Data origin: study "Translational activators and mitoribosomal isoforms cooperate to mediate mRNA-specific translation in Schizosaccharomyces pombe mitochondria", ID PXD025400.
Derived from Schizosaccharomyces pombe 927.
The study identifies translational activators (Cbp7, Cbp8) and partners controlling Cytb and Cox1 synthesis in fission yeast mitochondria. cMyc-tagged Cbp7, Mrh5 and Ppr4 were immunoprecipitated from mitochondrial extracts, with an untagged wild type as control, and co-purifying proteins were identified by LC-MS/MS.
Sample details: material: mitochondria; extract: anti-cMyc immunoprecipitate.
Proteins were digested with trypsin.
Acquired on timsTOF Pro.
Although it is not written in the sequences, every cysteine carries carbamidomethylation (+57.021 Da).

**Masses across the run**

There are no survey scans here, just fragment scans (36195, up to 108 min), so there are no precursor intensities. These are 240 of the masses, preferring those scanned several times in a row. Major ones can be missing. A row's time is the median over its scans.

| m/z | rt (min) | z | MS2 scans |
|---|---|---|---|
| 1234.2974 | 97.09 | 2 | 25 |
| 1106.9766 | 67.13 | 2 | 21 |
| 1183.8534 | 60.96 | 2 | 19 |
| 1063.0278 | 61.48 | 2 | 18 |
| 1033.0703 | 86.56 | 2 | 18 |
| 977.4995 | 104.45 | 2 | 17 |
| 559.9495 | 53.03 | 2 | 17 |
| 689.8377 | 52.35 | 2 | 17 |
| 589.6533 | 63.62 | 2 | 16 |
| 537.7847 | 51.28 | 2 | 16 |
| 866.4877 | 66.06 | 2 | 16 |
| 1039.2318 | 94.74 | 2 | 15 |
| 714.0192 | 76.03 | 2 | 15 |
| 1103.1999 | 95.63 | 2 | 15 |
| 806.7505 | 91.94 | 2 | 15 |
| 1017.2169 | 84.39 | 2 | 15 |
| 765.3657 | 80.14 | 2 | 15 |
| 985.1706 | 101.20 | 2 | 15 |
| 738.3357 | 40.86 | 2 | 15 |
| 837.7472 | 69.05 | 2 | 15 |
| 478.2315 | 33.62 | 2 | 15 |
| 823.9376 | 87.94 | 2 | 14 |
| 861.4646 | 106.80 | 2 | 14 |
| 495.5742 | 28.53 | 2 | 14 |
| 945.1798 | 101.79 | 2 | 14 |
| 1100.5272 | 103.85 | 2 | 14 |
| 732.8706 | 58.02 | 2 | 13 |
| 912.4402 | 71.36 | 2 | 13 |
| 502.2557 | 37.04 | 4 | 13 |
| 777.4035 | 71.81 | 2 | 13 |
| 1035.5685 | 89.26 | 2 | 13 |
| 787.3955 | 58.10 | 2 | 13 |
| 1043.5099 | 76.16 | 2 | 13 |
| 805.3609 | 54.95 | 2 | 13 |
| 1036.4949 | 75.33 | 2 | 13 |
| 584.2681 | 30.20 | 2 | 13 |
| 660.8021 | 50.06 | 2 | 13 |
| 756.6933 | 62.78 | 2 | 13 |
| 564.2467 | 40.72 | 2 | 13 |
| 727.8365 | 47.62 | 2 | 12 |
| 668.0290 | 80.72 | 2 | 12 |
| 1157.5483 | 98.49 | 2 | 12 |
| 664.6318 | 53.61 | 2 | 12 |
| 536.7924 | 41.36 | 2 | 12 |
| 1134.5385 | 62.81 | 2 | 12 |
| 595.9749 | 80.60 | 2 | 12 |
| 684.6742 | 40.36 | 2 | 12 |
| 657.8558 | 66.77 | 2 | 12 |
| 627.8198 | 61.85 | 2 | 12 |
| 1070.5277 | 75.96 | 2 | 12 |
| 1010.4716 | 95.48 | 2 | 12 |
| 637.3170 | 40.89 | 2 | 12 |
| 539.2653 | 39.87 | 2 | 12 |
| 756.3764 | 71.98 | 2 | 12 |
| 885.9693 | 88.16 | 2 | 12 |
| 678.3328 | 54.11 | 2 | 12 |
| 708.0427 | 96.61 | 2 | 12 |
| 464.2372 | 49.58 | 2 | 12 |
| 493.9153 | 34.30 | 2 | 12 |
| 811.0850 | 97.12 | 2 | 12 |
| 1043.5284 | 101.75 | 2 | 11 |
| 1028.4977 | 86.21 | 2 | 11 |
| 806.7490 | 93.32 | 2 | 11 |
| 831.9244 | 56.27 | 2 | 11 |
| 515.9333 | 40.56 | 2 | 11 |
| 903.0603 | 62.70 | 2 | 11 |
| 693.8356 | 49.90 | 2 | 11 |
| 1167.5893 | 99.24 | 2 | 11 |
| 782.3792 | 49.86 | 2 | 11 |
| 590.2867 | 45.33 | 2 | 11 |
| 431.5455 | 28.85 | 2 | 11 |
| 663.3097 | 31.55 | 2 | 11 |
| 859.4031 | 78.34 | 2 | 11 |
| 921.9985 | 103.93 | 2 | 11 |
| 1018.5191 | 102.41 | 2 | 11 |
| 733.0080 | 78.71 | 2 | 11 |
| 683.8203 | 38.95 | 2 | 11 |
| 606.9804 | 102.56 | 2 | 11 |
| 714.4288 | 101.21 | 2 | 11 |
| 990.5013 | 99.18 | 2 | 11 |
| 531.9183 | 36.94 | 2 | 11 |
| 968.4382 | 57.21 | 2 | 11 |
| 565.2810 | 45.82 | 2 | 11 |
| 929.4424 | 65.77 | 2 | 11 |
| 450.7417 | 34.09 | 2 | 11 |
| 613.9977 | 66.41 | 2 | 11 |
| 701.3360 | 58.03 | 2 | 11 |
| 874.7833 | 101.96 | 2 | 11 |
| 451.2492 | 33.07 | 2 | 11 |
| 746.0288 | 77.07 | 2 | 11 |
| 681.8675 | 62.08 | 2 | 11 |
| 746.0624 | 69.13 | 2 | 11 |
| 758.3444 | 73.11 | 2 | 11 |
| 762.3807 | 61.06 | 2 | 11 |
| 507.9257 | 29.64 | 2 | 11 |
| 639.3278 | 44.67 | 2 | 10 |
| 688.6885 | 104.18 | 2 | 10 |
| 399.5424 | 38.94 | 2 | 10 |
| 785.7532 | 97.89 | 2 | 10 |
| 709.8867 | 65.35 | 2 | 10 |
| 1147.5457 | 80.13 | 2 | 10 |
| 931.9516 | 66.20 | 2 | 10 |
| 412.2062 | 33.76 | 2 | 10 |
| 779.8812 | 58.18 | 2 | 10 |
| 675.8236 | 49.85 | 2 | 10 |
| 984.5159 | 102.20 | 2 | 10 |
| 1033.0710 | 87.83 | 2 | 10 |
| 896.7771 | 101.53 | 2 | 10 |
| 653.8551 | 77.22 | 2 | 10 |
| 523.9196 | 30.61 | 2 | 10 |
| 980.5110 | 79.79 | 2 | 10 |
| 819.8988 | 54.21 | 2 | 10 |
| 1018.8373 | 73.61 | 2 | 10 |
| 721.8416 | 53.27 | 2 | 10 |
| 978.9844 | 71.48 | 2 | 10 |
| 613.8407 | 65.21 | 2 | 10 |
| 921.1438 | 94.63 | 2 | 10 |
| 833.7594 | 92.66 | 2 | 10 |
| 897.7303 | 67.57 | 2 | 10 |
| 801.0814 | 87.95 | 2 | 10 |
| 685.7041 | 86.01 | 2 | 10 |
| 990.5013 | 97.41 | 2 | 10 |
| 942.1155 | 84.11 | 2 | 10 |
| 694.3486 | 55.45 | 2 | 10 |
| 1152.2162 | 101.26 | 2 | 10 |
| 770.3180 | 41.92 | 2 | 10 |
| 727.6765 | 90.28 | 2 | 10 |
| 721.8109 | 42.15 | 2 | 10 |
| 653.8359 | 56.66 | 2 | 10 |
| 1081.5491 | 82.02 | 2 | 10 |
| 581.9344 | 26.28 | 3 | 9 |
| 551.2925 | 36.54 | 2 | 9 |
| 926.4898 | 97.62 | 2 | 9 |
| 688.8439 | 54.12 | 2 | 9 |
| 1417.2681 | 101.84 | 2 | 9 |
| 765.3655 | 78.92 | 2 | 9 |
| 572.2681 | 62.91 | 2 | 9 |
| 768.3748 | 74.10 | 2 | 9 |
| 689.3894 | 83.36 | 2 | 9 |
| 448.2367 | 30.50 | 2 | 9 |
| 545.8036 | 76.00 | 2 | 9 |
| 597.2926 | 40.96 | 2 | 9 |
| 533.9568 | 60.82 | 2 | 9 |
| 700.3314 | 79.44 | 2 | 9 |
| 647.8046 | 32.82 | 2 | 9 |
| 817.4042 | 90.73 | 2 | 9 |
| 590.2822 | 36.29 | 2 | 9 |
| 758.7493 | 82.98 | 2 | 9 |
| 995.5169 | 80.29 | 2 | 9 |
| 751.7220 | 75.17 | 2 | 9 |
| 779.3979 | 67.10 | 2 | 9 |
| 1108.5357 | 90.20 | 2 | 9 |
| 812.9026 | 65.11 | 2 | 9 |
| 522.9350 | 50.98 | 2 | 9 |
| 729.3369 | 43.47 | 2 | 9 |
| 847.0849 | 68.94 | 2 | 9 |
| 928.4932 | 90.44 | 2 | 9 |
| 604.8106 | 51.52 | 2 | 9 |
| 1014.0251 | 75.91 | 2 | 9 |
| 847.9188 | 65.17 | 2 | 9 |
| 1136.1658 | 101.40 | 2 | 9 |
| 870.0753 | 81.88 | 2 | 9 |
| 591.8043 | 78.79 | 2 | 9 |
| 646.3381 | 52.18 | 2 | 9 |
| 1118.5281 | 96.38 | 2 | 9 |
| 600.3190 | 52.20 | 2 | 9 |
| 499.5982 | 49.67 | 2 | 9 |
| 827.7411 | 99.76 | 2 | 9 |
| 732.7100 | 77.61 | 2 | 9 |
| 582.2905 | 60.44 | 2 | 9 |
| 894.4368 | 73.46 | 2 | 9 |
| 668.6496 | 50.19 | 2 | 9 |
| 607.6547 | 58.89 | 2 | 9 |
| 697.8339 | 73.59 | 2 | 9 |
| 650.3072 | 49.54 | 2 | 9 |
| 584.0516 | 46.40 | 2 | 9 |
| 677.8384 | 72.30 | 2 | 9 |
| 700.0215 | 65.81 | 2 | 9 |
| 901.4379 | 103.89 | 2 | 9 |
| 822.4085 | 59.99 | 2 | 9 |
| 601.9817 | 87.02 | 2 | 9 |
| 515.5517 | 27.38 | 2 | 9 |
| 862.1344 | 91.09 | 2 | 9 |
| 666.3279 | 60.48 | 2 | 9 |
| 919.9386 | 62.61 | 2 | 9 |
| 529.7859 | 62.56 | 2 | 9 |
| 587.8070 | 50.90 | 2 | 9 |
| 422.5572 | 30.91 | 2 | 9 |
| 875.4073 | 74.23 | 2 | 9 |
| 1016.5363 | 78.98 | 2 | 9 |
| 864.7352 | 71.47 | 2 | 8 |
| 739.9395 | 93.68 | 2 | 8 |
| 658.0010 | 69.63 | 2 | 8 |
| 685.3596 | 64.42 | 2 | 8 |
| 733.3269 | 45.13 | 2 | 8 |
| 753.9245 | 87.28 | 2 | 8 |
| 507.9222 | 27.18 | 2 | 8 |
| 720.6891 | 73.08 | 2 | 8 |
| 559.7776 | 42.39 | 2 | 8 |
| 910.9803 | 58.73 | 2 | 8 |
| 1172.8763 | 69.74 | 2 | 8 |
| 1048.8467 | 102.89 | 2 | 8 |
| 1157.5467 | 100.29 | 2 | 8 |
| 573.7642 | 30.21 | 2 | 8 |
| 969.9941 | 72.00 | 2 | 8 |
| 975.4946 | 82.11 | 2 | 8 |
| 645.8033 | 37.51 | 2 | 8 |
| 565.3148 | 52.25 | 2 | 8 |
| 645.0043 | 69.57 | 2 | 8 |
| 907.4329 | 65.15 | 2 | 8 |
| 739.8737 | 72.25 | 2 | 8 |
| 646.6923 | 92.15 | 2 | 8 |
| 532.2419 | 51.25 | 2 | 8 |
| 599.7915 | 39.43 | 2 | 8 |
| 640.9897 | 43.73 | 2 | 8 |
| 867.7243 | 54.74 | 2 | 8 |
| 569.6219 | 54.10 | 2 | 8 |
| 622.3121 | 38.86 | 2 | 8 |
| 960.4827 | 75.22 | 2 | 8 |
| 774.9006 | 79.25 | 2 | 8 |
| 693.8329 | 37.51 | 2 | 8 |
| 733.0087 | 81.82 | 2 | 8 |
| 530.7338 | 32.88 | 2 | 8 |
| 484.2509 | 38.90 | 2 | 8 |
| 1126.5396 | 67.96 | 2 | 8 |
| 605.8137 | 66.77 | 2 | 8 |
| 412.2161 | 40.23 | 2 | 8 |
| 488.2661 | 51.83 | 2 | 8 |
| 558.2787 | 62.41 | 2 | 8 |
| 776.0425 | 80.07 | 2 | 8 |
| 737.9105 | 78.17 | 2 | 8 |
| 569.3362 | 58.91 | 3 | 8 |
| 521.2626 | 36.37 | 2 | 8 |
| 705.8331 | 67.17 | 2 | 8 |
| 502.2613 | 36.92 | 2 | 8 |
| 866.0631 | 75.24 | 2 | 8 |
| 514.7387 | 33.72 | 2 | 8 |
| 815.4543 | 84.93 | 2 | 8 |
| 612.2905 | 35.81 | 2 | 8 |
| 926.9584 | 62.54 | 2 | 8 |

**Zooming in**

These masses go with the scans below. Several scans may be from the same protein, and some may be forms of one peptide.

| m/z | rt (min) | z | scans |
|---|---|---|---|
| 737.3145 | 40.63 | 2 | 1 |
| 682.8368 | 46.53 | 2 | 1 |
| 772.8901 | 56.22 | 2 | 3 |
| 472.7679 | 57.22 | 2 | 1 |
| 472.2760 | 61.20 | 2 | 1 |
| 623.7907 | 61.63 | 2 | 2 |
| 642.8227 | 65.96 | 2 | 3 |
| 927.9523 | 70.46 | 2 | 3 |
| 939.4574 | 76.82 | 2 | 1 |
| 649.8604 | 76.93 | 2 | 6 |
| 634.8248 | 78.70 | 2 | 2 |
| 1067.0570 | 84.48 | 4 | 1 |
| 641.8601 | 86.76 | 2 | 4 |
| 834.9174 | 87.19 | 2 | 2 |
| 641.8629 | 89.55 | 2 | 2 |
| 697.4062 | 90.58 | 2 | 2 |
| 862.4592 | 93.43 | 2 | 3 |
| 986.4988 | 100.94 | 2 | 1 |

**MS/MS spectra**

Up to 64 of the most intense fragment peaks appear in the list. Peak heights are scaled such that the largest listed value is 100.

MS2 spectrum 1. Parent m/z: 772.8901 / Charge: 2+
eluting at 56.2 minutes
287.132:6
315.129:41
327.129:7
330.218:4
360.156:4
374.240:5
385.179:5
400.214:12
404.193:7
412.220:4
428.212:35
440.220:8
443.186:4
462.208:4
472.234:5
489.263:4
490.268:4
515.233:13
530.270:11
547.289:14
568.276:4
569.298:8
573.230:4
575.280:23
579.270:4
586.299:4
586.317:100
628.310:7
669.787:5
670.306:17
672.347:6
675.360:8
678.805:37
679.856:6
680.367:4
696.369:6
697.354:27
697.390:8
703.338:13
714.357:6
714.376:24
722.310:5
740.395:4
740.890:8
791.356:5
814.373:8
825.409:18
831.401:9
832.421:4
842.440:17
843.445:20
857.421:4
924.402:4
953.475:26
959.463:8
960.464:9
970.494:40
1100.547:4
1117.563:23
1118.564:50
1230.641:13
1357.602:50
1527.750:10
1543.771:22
Peaks accounted for: 287.13: a(3); 315.13: b(3); 327.13: internal PDN; 374.24: y(3); 385.18: internal QQQ; 404.19: internal FQQ; 428.21: b(4); 472.23: y(4)-17; 489.26: y(4); 547.29: a(5); 569.30: y(5)-17; 575.28: b(5); 586.32: y(5); 679.86: y(11)(2+); 696.37: y(6)-18; 697.35: y(6)-17; 703.34: b(6); 714.38: y(6); 814.37: b(7)-17; 825.41: y(7)-17; 831.40: b(7); 842.44: y(7); 953.48: y(8)-17; 959.46: b(8); 960.46: b(8) iso1; 970.49: y(8); 1117.56: y(9); 1230.64: y(10)
Putative peptide: GEQLFQQQPDNIK
ID confidence: near certain
Source protein: Mitochondrial import receptor subunit tom20 (tom20, O14225)

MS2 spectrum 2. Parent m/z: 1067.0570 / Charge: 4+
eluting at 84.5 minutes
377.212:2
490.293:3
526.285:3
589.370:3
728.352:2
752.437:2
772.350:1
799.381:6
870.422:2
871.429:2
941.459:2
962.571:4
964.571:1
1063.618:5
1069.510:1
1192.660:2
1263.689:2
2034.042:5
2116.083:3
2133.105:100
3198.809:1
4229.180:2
Peaks accounted for: -
Putative peptide: no confident match
Some peaks fit a peptide that may have been co-isolated: VPISESDAAAETPLYVITTR (2+, m/z 1067.05): 377.21: y(3); 526.29: b(5); 589.37: y(5); 799.38: b(8); 870.42: b(9); 941.46: b(10); 962.57: y(8); 1063.62: y(9); 1192.66: y(10); 1263.69: y(11); 2034.04: y(19)

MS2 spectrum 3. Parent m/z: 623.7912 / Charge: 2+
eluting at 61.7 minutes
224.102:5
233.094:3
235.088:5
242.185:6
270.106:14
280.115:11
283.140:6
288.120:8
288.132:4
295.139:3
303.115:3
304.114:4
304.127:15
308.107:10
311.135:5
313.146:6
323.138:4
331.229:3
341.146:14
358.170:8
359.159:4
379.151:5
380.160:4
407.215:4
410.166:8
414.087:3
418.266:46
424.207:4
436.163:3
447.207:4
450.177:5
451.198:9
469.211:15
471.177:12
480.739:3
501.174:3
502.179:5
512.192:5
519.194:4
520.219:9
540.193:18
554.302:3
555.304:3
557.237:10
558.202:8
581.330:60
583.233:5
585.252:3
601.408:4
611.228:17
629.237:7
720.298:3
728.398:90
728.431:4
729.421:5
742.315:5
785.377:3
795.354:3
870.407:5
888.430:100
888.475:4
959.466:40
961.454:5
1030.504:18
Peaks accounted for: 242.19: y(2)-18; 270.11: b(3)-18; 288.12: b(3); 308.11: internal CF; 341.15: b(4)-18; 359.16: b(4); 418.27: y(4); 450.18: internal AACF; 469.21: internal FYSA; 501.17: b(5)-18; 558.20: internal CFYS; 581.33: y(5); 728.40: y(6); 888.43: y(7); 959.47: y(8); 1030.50: y(9)
Putative peptide: ESAACFYSALK
ID confidence: near certain
Source protein: Mitochondrial import receptor subunit tom20 (tom20, O14225)

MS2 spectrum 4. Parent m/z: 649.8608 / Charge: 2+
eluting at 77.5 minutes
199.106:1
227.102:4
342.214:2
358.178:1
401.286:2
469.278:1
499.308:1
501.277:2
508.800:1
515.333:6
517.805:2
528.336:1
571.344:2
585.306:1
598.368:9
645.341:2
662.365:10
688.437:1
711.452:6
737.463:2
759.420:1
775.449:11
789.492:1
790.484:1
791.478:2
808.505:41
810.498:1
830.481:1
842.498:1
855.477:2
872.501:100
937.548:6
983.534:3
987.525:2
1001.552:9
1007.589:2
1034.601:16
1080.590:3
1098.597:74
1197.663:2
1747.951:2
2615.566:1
Peaks accounted for: 199.11: internal PE-28; 227.10: internal PE; 358.18: internal PIM[Oxidation]; 401.29: y(3); 469.28: y(8)-64(2+); 501.28: y(8)(2+); 515.33: y(4); 585.31: internal PIM[Oxidation]NL; 598.37: y(5)-64; 645.34: y(5)-17; 662.37: y(5); 711.45: y(6)-64; 775.45: y(6); 808.51: y(7)-64; 855.48: y(7)-17; 872.50: y(7); 937.55: y(8)-64; 983.53: y(8)-18; 1001.55: y(8); 1034.60: y(9)-64; 1080.59: y(9)-18; 1098.60: y(9); 1197.66: y(10)
Putative peptide: TVPEPIM[Oxidation]NLLR
ID confidence: near certain
Source protein: Mitochondrial import receptor subunit tom20 (tom20, O14225)

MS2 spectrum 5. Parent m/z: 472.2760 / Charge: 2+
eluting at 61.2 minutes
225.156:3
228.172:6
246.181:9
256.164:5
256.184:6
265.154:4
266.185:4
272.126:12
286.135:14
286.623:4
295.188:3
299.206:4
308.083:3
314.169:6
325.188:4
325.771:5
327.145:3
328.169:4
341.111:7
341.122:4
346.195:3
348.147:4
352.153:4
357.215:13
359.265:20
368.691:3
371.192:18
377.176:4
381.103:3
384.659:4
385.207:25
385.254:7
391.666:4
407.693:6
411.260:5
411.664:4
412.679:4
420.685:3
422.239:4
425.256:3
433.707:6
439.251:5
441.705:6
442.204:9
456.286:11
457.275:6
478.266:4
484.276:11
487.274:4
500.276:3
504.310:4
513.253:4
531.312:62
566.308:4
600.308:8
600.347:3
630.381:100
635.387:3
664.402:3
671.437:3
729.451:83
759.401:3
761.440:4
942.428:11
Peaks accounted for: 228.17: y(2)-18; 246.18: y(2); 256.16: internal VVG; 314.17: b(3); 359.27: y(3); 371.19: internal VVGD; 385.21: internal VGDI; 531.31: y(5); 630.38: y(6); 729.45: y(7)
Putative peptide: DVVVGDIVK
ID confidence: near certain
Source protein: Phospholipid-transporting ATPase C887.12 (SPBC887.12, O94296)

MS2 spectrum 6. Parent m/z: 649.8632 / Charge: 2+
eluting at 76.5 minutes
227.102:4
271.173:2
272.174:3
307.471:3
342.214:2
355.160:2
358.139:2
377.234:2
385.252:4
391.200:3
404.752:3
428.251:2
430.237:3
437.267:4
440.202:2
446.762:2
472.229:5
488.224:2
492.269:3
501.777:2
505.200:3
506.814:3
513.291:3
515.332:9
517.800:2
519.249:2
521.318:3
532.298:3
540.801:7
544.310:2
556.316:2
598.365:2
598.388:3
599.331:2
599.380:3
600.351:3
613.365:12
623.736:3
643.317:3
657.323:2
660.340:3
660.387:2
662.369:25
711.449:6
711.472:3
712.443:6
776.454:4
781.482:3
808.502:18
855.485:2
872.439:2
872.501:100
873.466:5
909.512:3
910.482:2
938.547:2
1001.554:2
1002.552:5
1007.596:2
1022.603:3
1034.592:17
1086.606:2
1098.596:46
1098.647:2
Same precursor as scan 4. Recurring here: scan 4's y(4), y(5), y(7), y(8) and y(9).
Peaks accounted for: 227.10: internal PE; 271.17: y(2)-17; 492.27: y(8)-18(2+); 515.33: y(4); 540.80: y(9)-18(2+); 598.37: y(5)-64; 599.33: y(10)(2+); 662.37: y(5); 711.45: y(6)-64; 808.50: y(7)-64; 855.49: y(7)-17; 872.50: y(7); 1001.55: y(8); 1098.60: y(9)
Putative peptide: TVPEPIM[Oxidation]NLLR
ID confidence: near certain
Source protein: Mitochondrial import receptor subunit tom20 (tom20, O14225)

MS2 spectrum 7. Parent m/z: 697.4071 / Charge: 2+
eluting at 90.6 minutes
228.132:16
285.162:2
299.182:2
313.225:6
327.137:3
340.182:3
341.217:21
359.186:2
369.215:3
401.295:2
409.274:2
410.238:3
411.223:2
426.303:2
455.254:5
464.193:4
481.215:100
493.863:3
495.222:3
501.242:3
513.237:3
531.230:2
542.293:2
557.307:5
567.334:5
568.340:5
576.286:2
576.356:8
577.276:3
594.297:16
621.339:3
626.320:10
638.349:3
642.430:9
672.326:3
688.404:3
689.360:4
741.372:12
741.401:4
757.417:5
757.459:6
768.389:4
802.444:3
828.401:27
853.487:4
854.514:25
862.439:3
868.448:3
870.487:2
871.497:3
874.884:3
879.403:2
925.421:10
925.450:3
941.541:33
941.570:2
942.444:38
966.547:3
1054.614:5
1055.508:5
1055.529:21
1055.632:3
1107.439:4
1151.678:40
Peaks accounted for: 340.18: b(3); 401.30: y(3); 567.33: y(10)-18(2+); 642.43: y(5); 688.40: parent-18(2+); 757.46: y(6); 854.51: y(7); 862.44: b(8)-18; 941.54: y(8); 1054.61: y(9); 1151.68: y(10)
Putative peptide: ELPLSPDQLLLR
ID confidence: near certain
Source protein: Phospholipid-transporting ATPase C887.12 (SPBC887.12, O94296)

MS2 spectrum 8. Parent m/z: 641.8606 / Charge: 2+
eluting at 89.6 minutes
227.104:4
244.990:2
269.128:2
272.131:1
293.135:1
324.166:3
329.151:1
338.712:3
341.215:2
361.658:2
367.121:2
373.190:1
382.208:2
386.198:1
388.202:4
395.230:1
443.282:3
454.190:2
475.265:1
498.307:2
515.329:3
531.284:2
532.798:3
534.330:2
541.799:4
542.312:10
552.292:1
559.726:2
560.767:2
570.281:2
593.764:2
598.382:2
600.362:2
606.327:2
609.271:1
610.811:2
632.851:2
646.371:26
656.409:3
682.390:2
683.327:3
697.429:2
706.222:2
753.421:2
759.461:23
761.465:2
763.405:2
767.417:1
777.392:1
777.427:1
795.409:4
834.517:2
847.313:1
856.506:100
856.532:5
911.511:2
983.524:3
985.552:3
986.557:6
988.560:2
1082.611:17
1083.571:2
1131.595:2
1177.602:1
Against scan 4, the neutral mass is about 16.00 Da lighter. Shared peaks include scan 4's y(4). Shifted by that mass: scan 4's y(5) to 646.37, y(6) to 759.46, y(7) to 856.51, y(8) to 985.55, y(9) to 1082.61.
Peaks accounted for: 227.10: internal PE; 498.31: y(4)-17; 515.33: y(4); 532.80: y(9)-18(2+); 541.80: y(9)(2+); 632.85: parent-18(2+); 646.37: y(5); 759.46: y(6); 856.51: y(7); 985.55: y(8); 1082.61: y(9)
Putative peptide: TVPEPIMNLLR
ID confidence: near certain
Source protein: Mitochondrial import receptor subunit tom20 (tom20, O14225)

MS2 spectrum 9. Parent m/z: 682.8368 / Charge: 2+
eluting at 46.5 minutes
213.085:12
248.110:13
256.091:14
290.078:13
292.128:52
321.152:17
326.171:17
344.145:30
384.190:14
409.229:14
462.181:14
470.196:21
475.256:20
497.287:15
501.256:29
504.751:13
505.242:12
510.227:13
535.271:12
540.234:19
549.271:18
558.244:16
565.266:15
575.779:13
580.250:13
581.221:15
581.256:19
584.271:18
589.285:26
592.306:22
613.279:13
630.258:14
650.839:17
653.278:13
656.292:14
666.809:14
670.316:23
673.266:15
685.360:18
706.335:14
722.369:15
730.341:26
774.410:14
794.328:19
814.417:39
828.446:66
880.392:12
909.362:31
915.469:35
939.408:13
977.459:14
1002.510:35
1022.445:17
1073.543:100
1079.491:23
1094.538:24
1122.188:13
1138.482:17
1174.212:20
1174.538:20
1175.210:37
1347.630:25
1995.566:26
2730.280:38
Peaks accounted for: 292.13: b(2); 592.31: y(12)-18(2+); 828.45: y(8); 915.47: y(9); 1002.51: y(10); 1073.54: y(11)
Putative peptide: YQASSPDEGALVK
ID confidence: very likely
Source protein: Phospholipid-transporting ATPase C887.12 (SPBC887.12, O94296)

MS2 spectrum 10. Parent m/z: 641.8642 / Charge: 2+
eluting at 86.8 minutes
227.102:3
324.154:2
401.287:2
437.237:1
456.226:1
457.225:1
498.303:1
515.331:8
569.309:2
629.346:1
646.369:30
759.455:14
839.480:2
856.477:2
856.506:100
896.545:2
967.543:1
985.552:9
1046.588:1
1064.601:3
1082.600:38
Same precursor as scan 8, but 3 min earlier. Shared peaks include that scan's y(4), y(5), y(6), y(7), y(8) and y(9).
Peaks accounted for: 227.10: internal PE; 324.15: internal PEP; 401.29: y(3); 437.24: internal PEPI; 456.23: internal PIMN; 498.30: y(4)-17; 515.33: y(4); 569.31: internal PIMNL; 629.35: y(5)-17; 646.37: y(5); 759.46: y(6); 839.48: y(7)-17; 856.51: y(7); 967.54: y(8)-18; 985.55: y(8); 1064.60: y(9)-18; 1082.60: y(9)
Putative peptide: TVPEPIMNLLR
ID confidence: near certain
Source protein: Mitochondrial import receptor subunit tom20 (tom20, O14225)

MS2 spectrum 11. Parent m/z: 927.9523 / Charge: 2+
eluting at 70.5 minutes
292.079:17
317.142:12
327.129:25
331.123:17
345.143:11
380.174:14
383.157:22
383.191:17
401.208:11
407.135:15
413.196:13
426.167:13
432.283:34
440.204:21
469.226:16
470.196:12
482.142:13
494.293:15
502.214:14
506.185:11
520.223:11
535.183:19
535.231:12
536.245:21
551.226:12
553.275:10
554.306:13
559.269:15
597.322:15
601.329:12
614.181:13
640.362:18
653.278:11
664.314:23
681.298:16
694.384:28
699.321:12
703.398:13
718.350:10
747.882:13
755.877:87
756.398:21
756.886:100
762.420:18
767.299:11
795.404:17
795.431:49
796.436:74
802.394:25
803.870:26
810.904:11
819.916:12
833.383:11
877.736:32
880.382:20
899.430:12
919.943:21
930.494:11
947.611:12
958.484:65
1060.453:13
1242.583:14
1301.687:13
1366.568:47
Peaks accounted for: 317.14: a(3); 327.13: b(3)-18; 345.14: b(3); 401.21: internal DATL; 432.28: y(4); 553.28: internal PNNNL; 694.38: y(6); 755.88: y(13)(2+); 767.30: b(7)-17; 795.43: y(7); 810.90: y(14)-18(2+); 819.92: y(14)(2+); 880.38: b(8)-17; 958.48: y(8); 1060.45: b(9)
Putative peptide: SEQPNNNLYTFDATLK
ID confidence: very likely
Source protein: Phospholipid-transporting ATPase C887.12 (SPBC887.12, O94296)

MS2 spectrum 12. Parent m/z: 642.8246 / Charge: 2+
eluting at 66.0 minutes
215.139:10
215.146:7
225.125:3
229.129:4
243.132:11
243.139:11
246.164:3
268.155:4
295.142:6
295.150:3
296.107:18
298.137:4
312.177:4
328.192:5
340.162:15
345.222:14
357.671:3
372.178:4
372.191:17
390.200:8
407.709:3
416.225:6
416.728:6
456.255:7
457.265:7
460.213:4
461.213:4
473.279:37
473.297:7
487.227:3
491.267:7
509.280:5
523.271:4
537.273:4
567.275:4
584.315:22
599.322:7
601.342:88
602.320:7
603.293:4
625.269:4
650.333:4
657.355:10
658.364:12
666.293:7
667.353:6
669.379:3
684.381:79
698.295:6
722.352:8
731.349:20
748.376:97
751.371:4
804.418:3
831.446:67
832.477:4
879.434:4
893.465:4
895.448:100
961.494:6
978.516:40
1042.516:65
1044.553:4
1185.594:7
Peaks accounted for: 215.14: a(2); 225.13: b(2)-18; 229.13: y(2)-17; 243.13: b(2); 295.14: internal FF; 328.19: y(3)-17; 345.22: y(3); 372.19: b(3)-18; 390.20: b(3); 456.26: y(4)-17; 473.28: y(4); 537.27: b(4); 584.32: y(5)-17; 601.34: y(5); 666.29: b(5)-18; 684.38: y(6)-64; 731.35: y(6)-17; 748.38: y(6); 831.45: y(7)-64; 895.45: y(7); 978.52: y(8)-64; 1042.52: y(8)
Putative peptide: ELFFM[Oxidation]QQVAR
ID confidence: near certain
Source protein: Mitochondrial import receptor subunit tom20 (tom20, O14225)

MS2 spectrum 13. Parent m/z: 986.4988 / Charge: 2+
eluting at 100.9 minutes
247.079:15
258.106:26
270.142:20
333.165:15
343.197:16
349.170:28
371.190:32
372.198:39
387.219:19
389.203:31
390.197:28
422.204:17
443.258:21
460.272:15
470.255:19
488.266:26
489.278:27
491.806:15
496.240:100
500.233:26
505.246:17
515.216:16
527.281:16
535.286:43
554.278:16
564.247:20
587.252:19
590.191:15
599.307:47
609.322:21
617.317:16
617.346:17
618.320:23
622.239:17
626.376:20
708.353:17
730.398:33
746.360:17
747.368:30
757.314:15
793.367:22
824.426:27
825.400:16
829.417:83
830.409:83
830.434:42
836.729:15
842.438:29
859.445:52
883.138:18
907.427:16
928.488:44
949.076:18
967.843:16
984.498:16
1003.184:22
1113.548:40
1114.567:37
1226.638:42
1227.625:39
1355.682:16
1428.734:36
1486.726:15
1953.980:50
Peaks accounted for: 258.11: b(3)-18; 349.17: y(3); 371.19: b(4)-18; 389.20: b(4); 470.26: b(5)-18; 488.27: b(5); 496.24: y(4); 599.31: b(6)-18; 609.32: y(5); 617.32: b(6); 746.36: b(7); 829.42: y(7); 859.45: b(8); 928.49: y(8); 1113.55: y(10); 1226.64: y(11); 1355.68: y(12)
Putative peptide: TSSLVEELGQVGYIFSDK
ID confidence: near certain
Source protein: Phospholipid-transporting ATPase C887.12 (SPBC887.12, O94296)

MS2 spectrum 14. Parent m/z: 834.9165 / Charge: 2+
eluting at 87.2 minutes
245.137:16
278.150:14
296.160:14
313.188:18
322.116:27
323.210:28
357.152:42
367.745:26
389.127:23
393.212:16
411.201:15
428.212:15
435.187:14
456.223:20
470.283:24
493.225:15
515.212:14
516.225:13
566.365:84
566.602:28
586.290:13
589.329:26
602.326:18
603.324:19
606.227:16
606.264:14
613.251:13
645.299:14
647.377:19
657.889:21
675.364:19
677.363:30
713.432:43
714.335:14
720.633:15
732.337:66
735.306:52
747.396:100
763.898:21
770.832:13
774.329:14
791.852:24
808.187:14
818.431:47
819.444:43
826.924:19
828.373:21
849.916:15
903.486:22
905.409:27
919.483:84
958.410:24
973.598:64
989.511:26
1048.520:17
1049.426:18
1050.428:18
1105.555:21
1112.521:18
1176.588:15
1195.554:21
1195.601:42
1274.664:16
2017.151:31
Peaks accounted for: 357.15: b(3)-18; 456.22: b(4)-18; 589.33: y(5); 732.34: b(6)-18; 747.40: y(7); 818.43: y(8); 919.48: y(9); 1048.52: y(10); 1195.60: y(11)
Putative peptide: WSTVFETAASSLVDR
ID confidence: very likely
Source protein: Phospholipid-transporting ATPase C887.12 (SPBC887.12, O94296)

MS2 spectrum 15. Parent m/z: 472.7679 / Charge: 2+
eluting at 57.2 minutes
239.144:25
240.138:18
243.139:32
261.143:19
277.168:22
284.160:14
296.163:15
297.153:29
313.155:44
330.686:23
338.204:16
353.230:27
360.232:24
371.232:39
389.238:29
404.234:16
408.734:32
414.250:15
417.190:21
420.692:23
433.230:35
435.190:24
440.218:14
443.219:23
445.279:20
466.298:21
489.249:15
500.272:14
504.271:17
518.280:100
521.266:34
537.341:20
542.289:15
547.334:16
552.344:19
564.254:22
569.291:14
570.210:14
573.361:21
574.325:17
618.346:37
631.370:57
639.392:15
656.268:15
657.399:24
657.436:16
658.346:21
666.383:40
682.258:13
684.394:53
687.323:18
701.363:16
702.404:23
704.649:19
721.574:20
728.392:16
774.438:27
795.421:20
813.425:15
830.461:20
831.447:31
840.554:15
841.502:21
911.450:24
Peaks accounted for: 261.14: y(2); 296.16: b(3)-18; 371.23: y(3)-18; 389.24: y(3); 500.27: y(4)-18; 518.28: y(4); 631.37: y(5); 666.38: b(6)-18; 684.39: b(6); 702.40: y(6); 813.43: y(7)-18; 831.45: y(7)
Putative peptide: IEALEKLE
ID confidence: near certain
Source protein: AP-2 complex subunit sigma (aps2, Q9Y7L6)

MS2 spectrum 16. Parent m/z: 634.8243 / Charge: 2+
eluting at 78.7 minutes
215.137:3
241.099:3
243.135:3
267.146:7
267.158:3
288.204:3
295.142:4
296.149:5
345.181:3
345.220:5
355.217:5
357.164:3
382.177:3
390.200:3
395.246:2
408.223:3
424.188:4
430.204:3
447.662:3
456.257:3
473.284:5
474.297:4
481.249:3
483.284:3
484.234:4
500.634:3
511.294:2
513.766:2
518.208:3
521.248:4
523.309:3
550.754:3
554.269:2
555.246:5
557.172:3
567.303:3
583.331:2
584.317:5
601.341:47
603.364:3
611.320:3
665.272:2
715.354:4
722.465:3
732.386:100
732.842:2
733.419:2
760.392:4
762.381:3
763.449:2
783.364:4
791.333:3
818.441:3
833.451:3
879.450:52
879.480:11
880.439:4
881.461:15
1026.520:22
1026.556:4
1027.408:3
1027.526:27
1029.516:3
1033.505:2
Against scan 12, the neutral mass is about 16.00 Da lighter. Shared peaks include that scan's b(2), b(3), y(3), y(4) and y(5). Shifted by that mass: scan 12's y(6) to 732.39, y(7) to 879.45, y(8) to 1026.52.
Peaks accounted for: 215.14: a(2); 243.14: b(2); 295.14: internal FF; 345.22: y(3); 390.20: b(3); 456.26: y(4)-17; 473.28: y(4); 513.77: y(8)(2+); 584.32: y(5)-17; 601.34: y(5); 715.35: y(6)-17; 732.39: y(6); 879.45: y(7); 1026.52: y(8); 1027.53: y(8) iso1
Putative peptide: ELFFMQQVAR
ID confidence: near certain
Source protein: Mitochondrial import receptor subunit tom20 (tom20, O14225)

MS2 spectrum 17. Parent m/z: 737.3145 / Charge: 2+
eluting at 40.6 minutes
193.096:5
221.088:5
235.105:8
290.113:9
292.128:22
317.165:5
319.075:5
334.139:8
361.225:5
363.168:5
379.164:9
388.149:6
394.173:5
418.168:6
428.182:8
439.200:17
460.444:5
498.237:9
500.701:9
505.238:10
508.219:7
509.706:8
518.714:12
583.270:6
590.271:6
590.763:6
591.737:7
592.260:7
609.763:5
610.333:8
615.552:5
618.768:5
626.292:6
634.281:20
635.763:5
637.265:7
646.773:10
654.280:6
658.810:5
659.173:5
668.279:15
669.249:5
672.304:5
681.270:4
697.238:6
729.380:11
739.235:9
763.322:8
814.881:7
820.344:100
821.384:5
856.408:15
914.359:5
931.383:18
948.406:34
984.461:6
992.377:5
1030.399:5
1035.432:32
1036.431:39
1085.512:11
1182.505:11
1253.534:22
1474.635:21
Peaks accounted for: 193.10: a(2); 221.09: b(2); 292.13: b(3); 363.17: internal FSQ; 439.20: b(4); 505.24: y(4); 508.22: b(5)-18; 509.71: y(9)-17(2+); 618.77: y(11)-17(2+); 626.29: a(6); 634.28: y(5); 637.27: b(6)-17; 654.28: b(6); 763.32: y(6); 820.34: y(7); 931.38: y(8)-17; 948.41: y(8); 1035.43: y(9); 1036.43: y(9) iso1; 1182.51: y(10); 1253.53: y(11)
Putative peptide: GYAFSQGEEDQSR
ID confidence: near certain
Source protein: Phospholipid-transporting ATPase C887.12 (SPBC887.12, O94296)

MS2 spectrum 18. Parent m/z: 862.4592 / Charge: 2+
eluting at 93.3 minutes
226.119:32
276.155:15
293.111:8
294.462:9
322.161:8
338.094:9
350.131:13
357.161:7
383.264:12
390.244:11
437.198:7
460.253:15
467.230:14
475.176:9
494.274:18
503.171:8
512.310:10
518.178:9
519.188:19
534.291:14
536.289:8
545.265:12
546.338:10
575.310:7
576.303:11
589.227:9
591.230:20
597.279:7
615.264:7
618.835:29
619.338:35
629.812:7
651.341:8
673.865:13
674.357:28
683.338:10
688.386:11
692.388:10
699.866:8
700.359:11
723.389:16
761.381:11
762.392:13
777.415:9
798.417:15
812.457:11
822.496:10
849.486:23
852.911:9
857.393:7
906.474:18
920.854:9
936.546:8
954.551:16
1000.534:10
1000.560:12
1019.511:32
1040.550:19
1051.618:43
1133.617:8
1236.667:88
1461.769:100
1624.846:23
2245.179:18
Peaks accounted for: 467.23: y(3); 618.84: y(10)(2+); 619.34: y(10)(2+) iso1; 651.34: y(5); 673.87: y(11)-18(2+); 674.36: y(11)-17(2+); 798.42: y(6); 1040.55: y(8); 1236.67: y(10); 1461.77: y(12); 1624.85: y(13)
Putative peptide: VYPQPVELFAIYER
ID confidence: near certain
Source protein: Mitochondrial import receptor subunit tom20 (tom20, O14225)

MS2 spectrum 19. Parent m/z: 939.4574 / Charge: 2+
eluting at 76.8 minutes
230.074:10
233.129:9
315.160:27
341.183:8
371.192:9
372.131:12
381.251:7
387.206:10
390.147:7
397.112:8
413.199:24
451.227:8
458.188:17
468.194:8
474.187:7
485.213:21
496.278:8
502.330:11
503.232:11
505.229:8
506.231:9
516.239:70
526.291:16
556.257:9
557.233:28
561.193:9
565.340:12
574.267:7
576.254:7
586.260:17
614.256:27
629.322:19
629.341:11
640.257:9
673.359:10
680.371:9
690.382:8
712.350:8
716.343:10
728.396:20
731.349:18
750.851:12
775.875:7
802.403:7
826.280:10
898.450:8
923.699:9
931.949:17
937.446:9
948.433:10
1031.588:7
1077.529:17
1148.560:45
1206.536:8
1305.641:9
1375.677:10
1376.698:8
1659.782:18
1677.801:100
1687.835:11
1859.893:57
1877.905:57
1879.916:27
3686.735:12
Peaks accounted for: 372.13: b(3)-18; 390.15: b(3); 485.21: b(4)-18; 503.23: b(4); 516.24: y(4); 556.26: b(5)-18; 557.23: b(5)-17; 574.27: b(5); 614.26: b(6)-17; 629.32: y(5); 712.35: b(7)-18; 728.40: y(6); 1077.53: y(9); 1148.56: y(10); 1375.68: y(13); 1877.91: parent
Putative peptide: QCTIAGVAYADVIPEDR
ID confidence: near certain
Source protein: Phospholipid-transporting ATPase C887.12 (SPBC887.12, O94296)

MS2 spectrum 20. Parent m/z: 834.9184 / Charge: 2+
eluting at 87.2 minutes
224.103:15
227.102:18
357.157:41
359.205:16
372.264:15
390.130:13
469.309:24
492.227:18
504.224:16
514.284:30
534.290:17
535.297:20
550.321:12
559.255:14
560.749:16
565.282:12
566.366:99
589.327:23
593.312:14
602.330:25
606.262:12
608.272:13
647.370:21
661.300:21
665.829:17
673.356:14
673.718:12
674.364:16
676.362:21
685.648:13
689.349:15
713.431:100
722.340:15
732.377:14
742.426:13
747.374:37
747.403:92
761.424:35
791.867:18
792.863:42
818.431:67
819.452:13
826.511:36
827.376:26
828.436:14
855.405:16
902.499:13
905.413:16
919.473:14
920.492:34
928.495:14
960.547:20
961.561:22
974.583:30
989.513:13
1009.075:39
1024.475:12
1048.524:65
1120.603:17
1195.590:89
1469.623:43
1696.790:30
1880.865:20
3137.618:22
The same precursor as scan 14 and at about the same time. Shared peaks include that scan's y(5), y(7), y(8), y(9), y(10) and y(11).
Peaks accounted for: 357.16: b(3)-18; 589.33: y(5); 676.36: y(6); 689.35: y(13)-18(2+); 747.40: y(7); 818.43: y(8); 919.47: y(9); 1048.52: y(10); 1195.59: y(11)
Putative peptide: WSTVFETAASSLVDR
ID confidence: near certain
Source protein: Phospholipid-transporting ATPase C887.12 (SPBC887.12, O94296)

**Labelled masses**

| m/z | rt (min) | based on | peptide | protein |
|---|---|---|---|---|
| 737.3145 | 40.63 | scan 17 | GYAFSQGEEDQSR | SPBC887.12 |
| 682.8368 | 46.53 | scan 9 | YQASSPDEGALVK | SPBC887.12 |
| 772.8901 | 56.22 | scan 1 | GEQLFQQQPDNIK | tom20 |
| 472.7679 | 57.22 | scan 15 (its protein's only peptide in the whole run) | IEALEKLE | aps2 (rests on one peptide) |
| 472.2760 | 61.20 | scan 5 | DVVVGDIVK | SPBC887.12 |
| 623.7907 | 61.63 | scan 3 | ESAACFYSALK | tom20 |
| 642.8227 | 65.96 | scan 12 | ELFFM[Oxidation]QQVAR | tom20 |
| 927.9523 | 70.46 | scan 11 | SEQPNNNLYTFDATLK | SPBC887.12 |
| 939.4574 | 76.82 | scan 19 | QCTIAGVAYADVIPEDR | SPBC887.12 |
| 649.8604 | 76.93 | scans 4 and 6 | TVPEPIM[Oxidation]NLLR | tom20 |
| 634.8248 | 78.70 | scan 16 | ELFFMQQVAR | tom20 |
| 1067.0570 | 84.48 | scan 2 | unknown | - |
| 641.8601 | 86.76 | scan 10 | TVPEPIMNLLR | tom20 |
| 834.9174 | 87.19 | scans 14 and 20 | WSTVFETAASSLVDR | SPBC887.12 |
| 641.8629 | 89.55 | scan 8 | TVPEPIMNLLR | tom20 |
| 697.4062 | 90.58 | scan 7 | ELPLSPDQLLLR | SPBC887.12 |
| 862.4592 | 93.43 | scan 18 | VYPQPVELFAIYER | tom20 |
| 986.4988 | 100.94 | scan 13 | TSSLVEELGQVGYIFSDK | SPBC887.12 |

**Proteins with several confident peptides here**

- Scans 1, 3, 4, 6, 8, 10, 12, 16 and 18: 5 peptides of Mitochondrial import receptor subunit tom20 (tom20, O14225). These scans cover residues 82-140 of its 152 residues.
- Scans 5, 7, 9, 11, 13, 14, 17, 19 and 20: 8 peptides of Phospholipid-transporting ATPase C887.12 (SPBC887.12, O94296). These scans cover residues 258-266, 329-344, 351-362, 502-519, 532-548, 606-618, 727-741 and 1228-1240 of its 1258 residues.